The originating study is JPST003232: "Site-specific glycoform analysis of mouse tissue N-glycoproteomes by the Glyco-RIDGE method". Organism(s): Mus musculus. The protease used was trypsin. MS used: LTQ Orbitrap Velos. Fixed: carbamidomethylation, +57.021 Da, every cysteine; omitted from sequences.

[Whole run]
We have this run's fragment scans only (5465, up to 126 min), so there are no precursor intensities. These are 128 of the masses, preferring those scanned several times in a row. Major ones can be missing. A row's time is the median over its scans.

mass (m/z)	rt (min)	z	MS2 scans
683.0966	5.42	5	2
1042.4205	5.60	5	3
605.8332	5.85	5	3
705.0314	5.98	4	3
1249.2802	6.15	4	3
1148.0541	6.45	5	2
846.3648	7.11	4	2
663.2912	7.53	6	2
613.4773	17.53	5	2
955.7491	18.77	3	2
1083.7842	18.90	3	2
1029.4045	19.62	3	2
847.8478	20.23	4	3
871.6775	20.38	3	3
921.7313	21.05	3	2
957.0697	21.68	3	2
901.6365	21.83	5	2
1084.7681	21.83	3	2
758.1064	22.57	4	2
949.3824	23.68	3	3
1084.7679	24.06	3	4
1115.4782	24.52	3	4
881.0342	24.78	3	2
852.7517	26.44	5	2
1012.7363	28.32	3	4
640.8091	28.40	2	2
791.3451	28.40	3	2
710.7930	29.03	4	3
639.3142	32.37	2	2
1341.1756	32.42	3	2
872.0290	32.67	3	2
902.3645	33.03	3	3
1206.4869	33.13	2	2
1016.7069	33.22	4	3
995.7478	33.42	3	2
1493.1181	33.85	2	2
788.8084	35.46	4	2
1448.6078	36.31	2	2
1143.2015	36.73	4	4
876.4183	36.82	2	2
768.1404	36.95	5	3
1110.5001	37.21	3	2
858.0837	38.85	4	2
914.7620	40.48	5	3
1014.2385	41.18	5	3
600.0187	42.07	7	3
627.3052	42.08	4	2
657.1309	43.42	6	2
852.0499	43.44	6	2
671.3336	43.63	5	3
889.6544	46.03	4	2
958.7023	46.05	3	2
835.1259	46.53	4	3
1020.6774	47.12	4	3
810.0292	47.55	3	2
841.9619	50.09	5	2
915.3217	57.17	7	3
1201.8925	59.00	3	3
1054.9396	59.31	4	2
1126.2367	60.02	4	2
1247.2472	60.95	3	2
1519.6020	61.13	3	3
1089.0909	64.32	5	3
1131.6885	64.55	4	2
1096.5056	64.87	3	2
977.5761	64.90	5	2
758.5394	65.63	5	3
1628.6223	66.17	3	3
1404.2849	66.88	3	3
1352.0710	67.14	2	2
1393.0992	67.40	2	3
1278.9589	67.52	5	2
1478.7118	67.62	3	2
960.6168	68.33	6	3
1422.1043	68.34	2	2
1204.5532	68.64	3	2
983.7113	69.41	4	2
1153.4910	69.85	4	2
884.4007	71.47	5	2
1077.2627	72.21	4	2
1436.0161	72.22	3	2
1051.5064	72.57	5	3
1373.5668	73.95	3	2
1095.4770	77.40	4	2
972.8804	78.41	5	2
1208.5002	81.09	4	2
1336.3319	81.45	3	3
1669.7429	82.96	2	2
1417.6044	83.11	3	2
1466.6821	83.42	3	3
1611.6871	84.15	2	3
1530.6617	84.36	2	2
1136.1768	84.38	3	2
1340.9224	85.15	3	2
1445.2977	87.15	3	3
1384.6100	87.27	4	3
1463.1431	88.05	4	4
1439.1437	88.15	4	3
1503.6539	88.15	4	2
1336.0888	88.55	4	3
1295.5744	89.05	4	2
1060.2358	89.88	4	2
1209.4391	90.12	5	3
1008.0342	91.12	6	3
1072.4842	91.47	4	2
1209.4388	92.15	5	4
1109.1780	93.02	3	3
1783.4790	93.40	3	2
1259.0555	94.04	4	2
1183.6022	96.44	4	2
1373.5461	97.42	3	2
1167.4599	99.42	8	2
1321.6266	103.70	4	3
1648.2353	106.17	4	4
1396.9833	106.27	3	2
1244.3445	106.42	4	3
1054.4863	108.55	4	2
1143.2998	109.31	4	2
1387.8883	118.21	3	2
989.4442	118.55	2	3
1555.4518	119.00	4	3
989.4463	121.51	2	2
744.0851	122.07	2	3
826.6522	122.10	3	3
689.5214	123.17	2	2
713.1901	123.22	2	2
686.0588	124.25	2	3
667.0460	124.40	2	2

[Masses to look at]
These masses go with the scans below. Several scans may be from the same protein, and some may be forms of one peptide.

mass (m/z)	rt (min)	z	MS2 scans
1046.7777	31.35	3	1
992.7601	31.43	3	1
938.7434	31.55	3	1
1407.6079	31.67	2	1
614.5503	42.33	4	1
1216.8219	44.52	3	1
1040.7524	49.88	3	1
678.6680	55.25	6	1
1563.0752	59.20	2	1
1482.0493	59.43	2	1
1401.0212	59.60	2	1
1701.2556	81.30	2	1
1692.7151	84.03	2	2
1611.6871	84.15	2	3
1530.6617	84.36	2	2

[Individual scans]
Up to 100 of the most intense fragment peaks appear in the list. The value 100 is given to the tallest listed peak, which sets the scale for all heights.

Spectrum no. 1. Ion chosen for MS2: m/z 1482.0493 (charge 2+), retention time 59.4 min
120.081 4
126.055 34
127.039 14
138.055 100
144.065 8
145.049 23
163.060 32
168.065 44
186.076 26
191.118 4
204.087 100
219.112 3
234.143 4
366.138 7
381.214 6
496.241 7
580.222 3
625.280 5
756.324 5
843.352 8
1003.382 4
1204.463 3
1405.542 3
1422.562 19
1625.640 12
Labelled peaks: y2 +SK 234.14, y3 +F 381.21, y4 +D 496.24, y5 +E 625.28, y6 +M 756.32, y7 +S 843.35, y8 +C 1003.38, y10 +SN 1204.46, b2 +AF 219.11, b5 +SNC 580.22, a2 191.12, HexNAc fragment 138.06, HexNAc fragment 144.07, HexNAc-2H2O 168.07, HexNAc-H2O 186.08, HexNAc 204.09, HexHexNAc 366.14, Y0 1422.56, Y1 1625.64, imm(F) 120.08
Sequences that fit:
  AFSN[+1540.5285]CSMEDFSK [0.90]

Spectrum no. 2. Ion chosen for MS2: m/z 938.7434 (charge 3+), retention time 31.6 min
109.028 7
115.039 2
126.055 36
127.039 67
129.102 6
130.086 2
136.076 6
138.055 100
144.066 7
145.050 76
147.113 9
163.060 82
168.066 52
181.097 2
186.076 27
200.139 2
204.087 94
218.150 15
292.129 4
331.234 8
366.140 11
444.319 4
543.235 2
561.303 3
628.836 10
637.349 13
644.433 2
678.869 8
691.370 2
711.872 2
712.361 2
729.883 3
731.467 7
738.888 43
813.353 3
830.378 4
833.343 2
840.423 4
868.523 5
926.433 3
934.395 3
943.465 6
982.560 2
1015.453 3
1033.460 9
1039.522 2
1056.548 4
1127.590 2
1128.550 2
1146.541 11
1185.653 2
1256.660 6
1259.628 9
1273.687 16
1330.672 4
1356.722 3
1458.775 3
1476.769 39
Labelled peaks: y1 +K 147.11, y2 +A 218.15, y3 +I 331.23, y4 +I 444.32, y6 +TV 644.43, y7 +S 731.47, y8 +H 868.52, y9 +N 982.56, b2 +YQ 292.13, b4 +NH 543.24, b7 +STV 830.38, b8 +I 943.47, b9 +I 1056.55, b10 +A 1127.59, y1-H2O 129.10, y1-NH3 130.09, y2-H2O 200.14, b7-NH3 813.35, b8-NH3 926.43, b9-NH3 1039.52, HexNAc fragment 138.06, HexNAc fragment 144.07, HexNAc-2H2O 168.07, HexNAc-H2O 186.08, HexNAc 204.09, HexHexNAc 366.14, Y0++ 637.35, Y1++ 738.89, Y2++ 840.42, Y0 1273.69, Y1 1476.77, imm(Y) 136.08
Sequences that fit:
  YQN[+1540.5285]HSTVIIAK [0.90]

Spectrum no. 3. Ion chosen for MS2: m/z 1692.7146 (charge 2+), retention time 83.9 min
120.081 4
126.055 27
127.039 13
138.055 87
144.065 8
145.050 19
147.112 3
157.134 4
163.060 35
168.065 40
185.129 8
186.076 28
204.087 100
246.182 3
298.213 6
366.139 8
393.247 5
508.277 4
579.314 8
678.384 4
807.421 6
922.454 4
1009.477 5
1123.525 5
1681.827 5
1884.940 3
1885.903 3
Labelled peaks: y1 +K 147.11, y2 +V 246.18, y3 +F 393.25, y4 +D 508.28, y5 +A 579.31, y6 +V 678.38, y7 +E 807.42, y8 +D 922.45, y9 +S 1009.48, y10 +N 1123.53, b2 +AL 185.13, b3 +L 298.21, a2 157.13, HexNAc fragment 138.06, HexNAc fragment 144.07, HexNAc-2H2O 168.07, HexNAc-H2O 186.08, HexNAc 204.09, HexHexNAc 366.14, Y0 1681.83, Y1 1884.94, imm(F) 120.08
Sequences that fit:
  ALLFN[+1702.5813]NSDEVADFVK [0.90]

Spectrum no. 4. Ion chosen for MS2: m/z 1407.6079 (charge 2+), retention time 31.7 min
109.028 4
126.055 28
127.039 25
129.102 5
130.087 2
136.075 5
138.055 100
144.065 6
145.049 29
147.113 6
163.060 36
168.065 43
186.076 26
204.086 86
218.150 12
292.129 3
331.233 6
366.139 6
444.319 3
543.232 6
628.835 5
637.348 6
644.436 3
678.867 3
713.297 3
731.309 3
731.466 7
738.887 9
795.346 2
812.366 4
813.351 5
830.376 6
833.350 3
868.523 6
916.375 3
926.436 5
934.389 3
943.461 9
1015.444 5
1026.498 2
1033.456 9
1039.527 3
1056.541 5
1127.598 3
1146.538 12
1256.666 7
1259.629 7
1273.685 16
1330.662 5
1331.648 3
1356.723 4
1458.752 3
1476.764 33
Labelled peaks: y1 +K 147.11, y2 +A 218.15, y3 +I 331.23, y4 +I 444.32, y6 +TV 644.44, y7 +S 731.47, y8 +H 868.52, b2 +YQ 292.13, b4 +NH 543.23, b6 +ST 731.31, b7 +V 830.38, b8 +I 943.46, b9 +I 1056.54, y1-H2O 129.10, y1-NH3 130.09, b6-H2O 713.30, b7-H2O 812.37, b7-NH3 813.35, b8-NH3 926.44, b9-NH3 1039.53, HexNAc fragment 138.06, HexNAc fragment 144.07, HexNAc-2H2O 168.07, HexNAc-H2O 186.08, HexNAc 204.09, HexHexNAc 366.14, Y0++ 637.35, Y1++ 738.89, Y0 1273.69, Y1 1476.76, imm(Y) 136.08
Sequences that fit:
  YQN[+1540.5285]HSTVIIAK [0.90]

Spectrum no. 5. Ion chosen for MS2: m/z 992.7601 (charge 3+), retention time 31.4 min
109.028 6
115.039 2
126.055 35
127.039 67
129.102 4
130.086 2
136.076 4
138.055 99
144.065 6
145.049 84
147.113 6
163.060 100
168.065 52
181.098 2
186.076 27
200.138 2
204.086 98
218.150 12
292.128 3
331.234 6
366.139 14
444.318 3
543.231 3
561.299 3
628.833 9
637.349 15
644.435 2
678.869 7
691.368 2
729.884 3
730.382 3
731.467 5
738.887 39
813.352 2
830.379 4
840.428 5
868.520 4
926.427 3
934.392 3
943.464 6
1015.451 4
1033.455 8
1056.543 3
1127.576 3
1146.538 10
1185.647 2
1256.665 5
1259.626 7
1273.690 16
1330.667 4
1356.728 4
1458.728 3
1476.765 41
Labelled peaks: y1 +K 147.11, y2 +A 218.15, y3 +I 331.23, y4 +I 444.32, y6 +TV 644.44, y7 +S 731.47, y8 +H 868.52, b2 +YQ 292.13, b4 +NH 543.23, b7 +STV 830.38, b8 +I 943.46, b9 +I 1056.54, b10 +A 1127.58, y1-H2O 129.10, y1-NH3 130.09, y2-H2O 200.14, b7-NH3 813.35, b8-NH3 926.43, HexNAc fragment 138.06, HexNAc fragment 144.07, HexNAc-2H2O 168.07, HexNAc-H2O 186.08, HexNAc 204.09, HexHexNAc 366.14, Y0++ 637.35, Y1++ 738.89, Y2++ 840.43, Y0 1273.69, Y1 1476.77, imm(Y) 136.08
Sequences that fit:
  YQN[+1702.5813]HSTVIIAK [0.90]

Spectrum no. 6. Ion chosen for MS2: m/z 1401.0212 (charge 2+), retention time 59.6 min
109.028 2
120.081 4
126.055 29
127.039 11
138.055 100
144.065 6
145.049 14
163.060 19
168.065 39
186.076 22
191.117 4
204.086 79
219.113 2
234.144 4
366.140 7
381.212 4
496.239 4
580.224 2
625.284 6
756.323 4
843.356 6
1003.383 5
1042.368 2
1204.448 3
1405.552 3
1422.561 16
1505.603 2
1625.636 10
Labelled peaks: y2 +SK 234.14, y3 +F 381.21, y4 +D 496.24, y5 +E 625.28, y6 +M 756.32, y7 +S 843.36, y8 +C 1003.38, y10 +SN 1204.45, b2 +AF 219.11, b5 +SNC 580.22, b9 1042.37, a2 191.12, HexNAc fragment 138.06, HexNAc fragment 144.07, HexNAc-2H2O 168.07, HexNAc-H2O 186.08, HexNAc 204.09, HexHexNAc 366.14, Y0 1422.56, Y1 1625.64, imm(F) 120.08
Sequences that fit:
  AFSN[+1378.4757]CSMEDFSK [0.90]

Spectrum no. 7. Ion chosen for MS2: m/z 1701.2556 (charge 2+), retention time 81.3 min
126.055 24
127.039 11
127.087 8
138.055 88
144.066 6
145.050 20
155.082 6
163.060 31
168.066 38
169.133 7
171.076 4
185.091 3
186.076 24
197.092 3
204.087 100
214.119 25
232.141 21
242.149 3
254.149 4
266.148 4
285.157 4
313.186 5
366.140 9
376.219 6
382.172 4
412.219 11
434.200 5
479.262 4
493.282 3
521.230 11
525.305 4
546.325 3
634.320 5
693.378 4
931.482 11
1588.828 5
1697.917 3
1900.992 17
Labelled peaks: y2 +GR 232.14, y4 +SD 434.20, y5 +S 521.23, y6 +L 634.32, y13++ 693.38, b2 +VN 214.12, b3 +V 313.19, b2-NH3 197.09, b5-H2O 479.26, HexNAc fragment 138.06, HexNAc fragment 144.07, HexNAc-2H2O 168.07, HexNAc-H2O 186.08, HexNAc 204.09, HexHexNAc 366.14, Y0 1697.92, Y1 1900.99, internal-PS 185.09, internal-QI 242.15, internal-PSVQ 412.22, internal-PSVQI 525.31
Sequences that fit:
  VNVPSVQILN[+1702.5813]LSSDGR via the M+1 peak [0.90]

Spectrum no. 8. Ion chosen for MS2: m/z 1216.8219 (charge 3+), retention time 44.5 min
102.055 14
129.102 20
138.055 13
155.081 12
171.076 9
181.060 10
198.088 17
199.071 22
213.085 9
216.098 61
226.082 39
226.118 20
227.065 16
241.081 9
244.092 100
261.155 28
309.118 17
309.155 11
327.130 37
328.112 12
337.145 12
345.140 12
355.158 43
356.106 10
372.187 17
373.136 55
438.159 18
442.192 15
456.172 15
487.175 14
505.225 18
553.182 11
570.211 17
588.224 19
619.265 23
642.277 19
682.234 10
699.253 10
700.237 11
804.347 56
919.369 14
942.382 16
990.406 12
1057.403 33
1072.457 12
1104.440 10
Labelled peaks: y2 +NK 261.16, y4 +DE 505.23, y5 +N 619.27, y7 +GQ 804.35, y8 +D 919.37, y9 +A 990.41, y10 +N 1104.44, b2 +NE 244.09, b3 +E 373.14, b4 +N 487.18, b5 +T 588.22, b9 942.38, y1-H2O 129.10, y3-H2O 372.19, b2-H2O 226.08, b2-NH3 227.07, b3-NH3 356.11, b5-H2O 570.21, b6-H2O 699.25, b6-NH3 700.24, a2 216.10, a3 345.14, internal-PG 155.08, internal-DP 213.09, internal-PGA 226.12, internal-DPN 327.13, internal-DDP 328.11, internal-EPGA 355.16, internal-NTEP 442.19, imm(E) 102.06
Sequences that fit:
  NEENTEPGAESAENADDPNKDTSENADGQNDENK [0.90]

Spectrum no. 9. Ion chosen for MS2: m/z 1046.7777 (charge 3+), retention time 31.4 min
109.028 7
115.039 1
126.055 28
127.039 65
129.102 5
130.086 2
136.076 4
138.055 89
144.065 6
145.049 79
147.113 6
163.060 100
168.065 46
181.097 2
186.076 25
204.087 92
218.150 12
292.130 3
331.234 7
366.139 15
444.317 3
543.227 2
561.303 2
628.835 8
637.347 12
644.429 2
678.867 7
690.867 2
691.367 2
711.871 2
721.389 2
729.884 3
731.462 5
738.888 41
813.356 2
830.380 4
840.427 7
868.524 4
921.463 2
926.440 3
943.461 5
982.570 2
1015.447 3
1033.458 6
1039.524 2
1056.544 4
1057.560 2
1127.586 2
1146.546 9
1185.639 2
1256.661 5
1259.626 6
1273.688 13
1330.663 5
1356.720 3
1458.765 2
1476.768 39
Labelled peaks: y1 +K 147.11, y2 +A 218.15, y3 +I 331.23, y4 +I 444.32, y6 +TV 644.43, y7 +S 731.46, y8 +H 868.52, y9 +N 982.57, b2 +YQ 292.13, b4 +NH 543.23, b7 +STV 830.38, b8 +I 943.46, b9 +I 1056.54, b10 +A 1127.59, y1-H2O 129.10, y1-NH3 130.09, b7-NH3 813.36, b8-NH3 926.44, b9-NH3 1039.52, HexNAc fragment 138.06, HexNAc fragment 144.07, HexNAc-2H2O 168.07, HexNAc-H2O 186.08, HexNAc 204.09, HexHexNAc 366.14, Y0++ 637.35, Y1++ 738.89, Y2++ 840.43, Y3++ 921.46, Y0 1273.69, Y1 1476.77, imm(Y) 136.08
Sequences that fit:
  YQN[+1864.6342]HSTVIIAK [0.90]

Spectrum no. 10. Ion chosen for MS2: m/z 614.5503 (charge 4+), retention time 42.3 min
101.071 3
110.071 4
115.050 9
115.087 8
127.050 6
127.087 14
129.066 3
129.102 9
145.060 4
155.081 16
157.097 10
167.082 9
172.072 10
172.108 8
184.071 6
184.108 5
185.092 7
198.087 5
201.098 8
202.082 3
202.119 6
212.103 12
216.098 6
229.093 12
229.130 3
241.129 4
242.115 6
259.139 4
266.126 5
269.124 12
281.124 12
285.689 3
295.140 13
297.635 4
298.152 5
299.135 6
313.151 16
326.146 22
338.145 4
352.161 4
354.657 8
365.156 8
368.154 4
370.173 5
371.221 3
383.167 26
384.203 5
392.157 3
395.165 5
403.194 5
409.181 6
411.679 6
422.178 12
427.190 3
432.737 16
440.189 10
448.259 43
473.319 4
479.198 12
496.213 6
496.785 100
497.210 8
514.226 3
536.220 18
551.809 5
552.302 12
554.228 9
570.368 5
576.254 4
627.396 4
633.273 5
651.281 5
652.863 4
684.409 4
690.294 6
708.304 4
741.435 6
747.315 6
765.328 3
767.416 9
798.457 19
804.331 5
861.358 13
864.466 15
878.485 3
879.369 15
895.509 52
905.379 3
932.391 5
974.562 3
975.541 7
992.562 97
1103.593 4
Labelled peaks: y4 473.32, y5 +P 570.37, y5++ 285.69, y6 +G 627.40, y7 +G 684.41, y8 +G 741.44, y8++ 371.22, y9 +G 798.46, y10 +P 895.51, y10++ 448.26, y11 +P 992.56, y11++ 496.79, y14++ +PSQ 652.86, b2 +GG 115.05, b3 +G 172.07, b4 +G 229.09, b5 +P 326.15, b6 +G 383.17, b7 +G 440.19, b8 +G 497.21, b9 +G 554.23, b10 +P 651.28, b11 +G 708.30, b12 +G 765.33, b14 +GG 879.37, y1-H2O 129.10, y10-NH3 878.49, y11-NH3 975.54, y12-NH3 1103.59, y12-NH3++ 552.30, b6-H2O 365.16, b7-H2O 422.18, b8-H2O 479.20, b9-H2O 536.22, b10-H2O 633.27, b11-H2O 690.29, b12-H2O 747.32, b13-H2O 804.33, b14-H2O 861.36, b15-H2O 932.39, a4 201.10, a5 298.15, internal-SG-H2O 127.05, internal-GP-CO 127.09, internal-GA 129.07, internal-SG 145.06, internal-GP 155.08, internal-PS-CO 157.10, internal-PS-H2O 167.08, internal-SGG-H2O 184.07, internal-PS 185.09, internal-SQ-H2O 198.09, internal-SGG 202.08, internal-GGP 212.10, internal-SQ 216.10, internal-GPS 242.12, internal-GGGP 269.12, internal-PSQ-H2O 295.14, internal-SGGP 299.14, internal-PSQ 313.15, internal-GPSQ 370.17, imm(Q) 101.07
Sequences that fit:
  GGGGPGGGGPGGGGASGGPSQPPGGGGPGIRK [0.99]

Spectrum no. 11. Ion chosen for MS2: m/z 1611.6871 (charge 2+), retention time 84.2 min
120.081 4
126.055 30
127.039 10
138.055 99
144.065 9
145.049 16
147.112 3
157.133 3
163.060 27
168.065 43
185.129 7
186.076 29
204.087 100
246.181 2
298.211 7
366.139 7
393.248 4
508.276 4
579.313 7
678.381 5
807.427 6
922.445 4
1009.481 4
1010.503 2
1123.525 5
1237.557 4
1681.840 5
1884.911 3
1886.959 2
Labelled peaks: y1 +K 147.11, y2 +V 246.18, y3 +F 393.25, y4 +D 508.28, y5 +A 579.31, y6 +V 678.38, y7 +E 807.43, y8 +D 922.45, y9 +S 1009.48, y10 +N 1123.53, y11 +N 1237.56, b2 +AL 185.13, b3 +L 298.21, a2 157.13, HexNAc fragment 138.06, HexNAc fragment 144.07, HexNAc-2H2O 168.07, HexNAc-H2O 186.08, HexNAc 204.09, HexHexNAc 366.14, Y0 1681.84, Y1 1884.91, imm(F) 120.08
Sequences that fit:
  ALLFN[+1540.5285]NSDEVADFVK [0.90]

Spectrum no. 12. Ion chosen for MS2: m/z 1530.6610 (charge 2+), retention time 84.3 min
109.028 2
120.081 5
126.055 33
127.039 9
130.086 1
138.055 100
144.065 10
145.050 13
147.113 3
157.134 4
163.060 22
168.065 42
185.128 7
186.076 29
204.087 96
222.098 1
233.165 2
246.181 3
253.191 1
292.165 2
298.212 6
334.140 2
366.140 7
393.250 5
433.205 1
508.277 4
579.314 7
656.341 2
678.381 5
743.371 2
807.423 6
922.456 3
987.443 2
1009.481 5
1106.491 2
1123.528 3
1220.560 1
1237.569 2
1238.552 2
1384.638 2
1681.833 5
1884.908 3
Labelled peaks: y1 +K 147.11, y2 +V 246.18, y3 +F 393.25, y4 +D 508.28, y5 +A 579.31, y6 +V 678.38, y7 +E 807.42, y8 +D 922.46, y9 +S 1009.48, y10 +N 1123.53, y11 +N 1237.57, y12 +F 1384.64, b2 +AL 185.13, b3 +L 298.21, y1-NH3 130.09, y10-NH3 1106.49, b6-NH3 656.34, b7-NH3 743.37, b9-NH3 987.44, a2 157.13, HexNAc fragment 138.06, HexNAc fragment 144.07, HexNAc-2H2O 168.07, HexNAc-H2O 186.08, HexNAc 204.09, HexHexNAc 366.14, Y0 1681.83, Y1 1884.91, internal-ADF 334.14, internal-VADF 433.21, imm(F) 120.08
Sequences that fit:
  ALLFN[+1378.4757]NSDEVADFVK [0.90]

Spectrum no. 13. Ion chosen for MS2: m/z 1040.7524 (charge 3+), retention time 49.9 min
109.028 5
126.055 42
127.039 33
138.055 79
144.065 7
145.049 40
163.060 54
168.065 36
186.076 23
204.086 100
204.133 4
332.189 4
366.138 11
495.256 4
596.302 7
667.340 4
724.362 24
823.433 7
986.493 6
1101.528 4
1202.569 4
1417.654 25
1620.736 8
Labelled peaks: y2 +GK 204.13, y3 +Q 332.19, y4 +Y 495.26, y5 +T 596.30, y6 +A 667.34, y7 +G 724.36, y8 +V 823.43, y9 +Y 986.49, y10 +D 1101.53, y11 +T 1202.57, HexNAc fragment 138.06, HexNAc fragment 144.07, HexNAc-2H2O 168.07, HexNAc-H2O 186.08, HexNAc 204.09, HexHexNAc 366.14, Y0 1417.65, Y1 1620.74
Sequences that fit:
  N[+1702.5813]TTDYVGATYQGK [0.90]

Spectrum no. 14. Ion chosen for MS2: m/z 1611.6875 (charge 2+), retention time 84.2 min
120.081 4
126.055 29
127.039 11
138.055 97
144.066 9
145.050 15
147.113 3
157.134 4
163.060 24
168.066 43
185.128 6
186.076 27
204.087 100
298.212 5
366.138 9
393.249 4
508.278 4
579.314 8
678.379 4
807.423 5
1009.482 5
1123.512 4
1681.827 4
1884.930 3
Labelled peaks: y1 +K 147.11, y3 +FV 393.25, y4 +D 508.28, y5 +A 579.31, y6 +V 678.38, y7 +E 807.42, y9 +SD 1009.48, b2 +AL 185.13, b3 +L 298.21, a2 157.13, HexNAc fragment 138.06, HexNAc fragment 144.07, HexNAc-2H2O 168.07, HexNAc-H2O 186.08, HexNAc 204.09, HexHexNAc 366.14, Y0 1681.83, Y1 1884.93, imm(F) 120.08
Sequences that fit:
  ALLFN[+1540.5285]NSDEVADFVK [0.90]

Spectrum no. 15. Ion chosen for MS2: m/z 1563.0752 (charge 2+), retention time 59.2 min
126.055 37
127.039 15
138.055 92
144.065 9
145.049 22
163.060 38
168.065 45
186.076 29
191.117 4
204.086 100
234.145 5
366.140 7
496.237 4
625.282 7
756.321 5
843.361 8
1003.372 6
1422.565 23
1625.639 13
Labelled peaks: y2 +SK 234.15, y4 +DF 496.24, y5 +E 625.28, y6 +M 756.32, y7 +S 843.36, y8 +C 1003.37, a2 191.12, HexNAc fragment 138.06, HexNAc fragment 144.07, HexNAc-2H2O 168.07, HexNAc-H2O 186.08, HexNAc 204.09, HexHexNAc 366.14, Y0 1422.57, Y1 1625.64
Sequences that fit:
  AFSN[+1702.5813]CSMEDFSK [0.90]

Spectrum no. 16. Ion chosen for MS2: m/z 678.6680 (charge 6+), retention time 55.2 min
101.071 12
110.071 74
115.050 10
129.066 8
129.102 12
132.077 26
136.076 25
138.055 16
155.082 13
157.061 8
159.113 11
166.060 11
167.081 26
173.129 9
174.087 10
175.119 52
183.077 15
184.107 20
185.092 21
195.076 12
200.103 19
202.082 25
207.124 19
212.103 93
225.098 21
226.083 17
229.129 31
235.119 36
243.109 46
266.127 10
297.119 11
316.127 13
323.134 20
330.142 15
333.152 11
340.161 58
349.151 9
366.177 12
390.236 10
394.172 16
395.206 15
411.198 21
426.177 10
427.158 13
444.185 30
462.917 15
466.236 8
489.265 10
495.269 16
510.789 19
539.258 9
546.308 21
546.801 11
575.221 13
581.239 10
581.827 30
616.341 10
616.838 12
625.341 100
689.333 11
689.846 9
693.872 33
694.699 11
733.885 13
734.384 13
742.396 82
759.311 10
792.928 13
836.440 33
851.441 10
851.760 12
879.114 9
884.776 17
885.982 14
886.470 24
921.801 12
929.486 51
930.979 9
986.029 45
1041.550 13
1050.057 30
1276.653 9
Labelled peaks: y1 +R 175.12, y6++ 390.24, y9++ +GPS 510.79, y10++ +A 546.31, y11++ +A 581.83, y12++ +S 625.34, y13++ +H 693.87, y13+++ 462.92, y14++ +P 742.40, y14+++ 495.27, y15++ +T 792.93, y16++ +S 836.44, y17++ +V 885.98, y18++ +S 929.49, y19++ +L 986.03, y20++ +Q 1050.06, y26+++ 884.78, b2 +NS 202.08, b3 +N 316.13, b4 +Q 444.19, b5 +M 575.22, y12-H2O++ 616.34, y12-NH3++ 616.84, y14-NH3++ 733.89, y20-NH3++ 1041.55, b4-H2O 426.18, b4-NH3 427.16, b7-H2O 759.31, a2 174.09, internal-GG 115.05, internal-AG 129.07, internal-GP 155.08, internal-PS-H2O 167.08, internal-PN-CO 184.11, internal-PS 185.09, internal-QA 200.10, internal-PH-CO 207.12, internal-PN 212.10, internal-SH 225.10, internal-PH 235.12, internal-NQ 243.11, internal-HQ 266.13, internal-SNQ 330.14, internal-PNQ 340.16, internal-PNQA 411.20, internal-PNQAQ 539.26, imm(Q) 101.07, imm(H) 110.07, y14-NH3++ 13C 734.38
Sequences that fit:
  NSNQMTTVPNQAQTGGNSHQLSVSTPHSAAGPSPHTLRR via the M+1 peak [0.95]

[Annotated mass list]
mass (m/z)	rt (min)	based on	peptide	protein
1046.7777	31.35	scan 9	YQN[+1864.6342]HSTVIIAK	Pdilt
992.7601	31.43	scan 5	YQN[+1702.5813]HSTVIIAK	Pdilt
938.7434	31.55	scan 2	YQN[+1540.5285]HSTVIIAK	Pdilt
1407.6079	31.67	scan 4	YQN[+1540.5285]HSTVIIAK	Pdilt
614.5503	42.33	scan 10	GGGGPGGGGPGGGGASGGPSQPPGGGGPGIRK	Khsrp
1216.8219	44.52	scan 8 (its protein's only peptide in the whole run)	NEENTEPGAESAENADDPNKDTSENADGQNDENK	Matr3 (rests on one peptide)
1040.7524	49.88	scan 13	N[+1702.5813]TTDYVGATYQGK	Adam2
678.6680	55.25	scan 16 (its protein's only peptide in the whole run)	NSNQMTTVPNQAQTGGNSHQLSVSTPHSAAGPSPHTLRR via the M+1 peak	Arhgap17 (rests on one peptide)
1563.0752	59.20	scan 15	AFSN[+1702.5813]CSMEDFSK	Adam2
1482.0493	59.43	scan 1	AFSN[+1540.5285]CSMEDFSK	Adam2
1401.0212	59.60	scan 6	AFSN[+1378.4757]CSMEDFSK	Adam2
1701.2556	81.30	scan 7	VNVPSVQILN[+1702.5813]LSSDGR via the M+1 peak	Pdilt
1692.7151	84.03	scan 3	ALLFN[+1702.5813]NSDEVADFVK	Pdilt
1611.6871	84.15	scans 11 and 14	ALLFN[+1540.5285]NSDEVADFVK	Pdilt
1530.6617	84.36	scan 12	ALLFN[+1378.4757]NSDEVADFVK	Pdilt

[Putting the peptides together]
- Scans 1, 6, 13 and 15: 2 peptides of Disintegrin and metalloproteinase domain-containing protein 2 (Adam2, Q60718). These scans cover residues 279-291 and 356-367 of its 735 residues.
- Scans 2, 3, 4, 5, 7, 9, 11, 12 and 14: 3 peptides of Protein disulfide-isomerase-like protein of the testis (Pdilt, Q9DAN1). These scans cover residues 153-167, 328-343 and 431-441 of its 588 residues.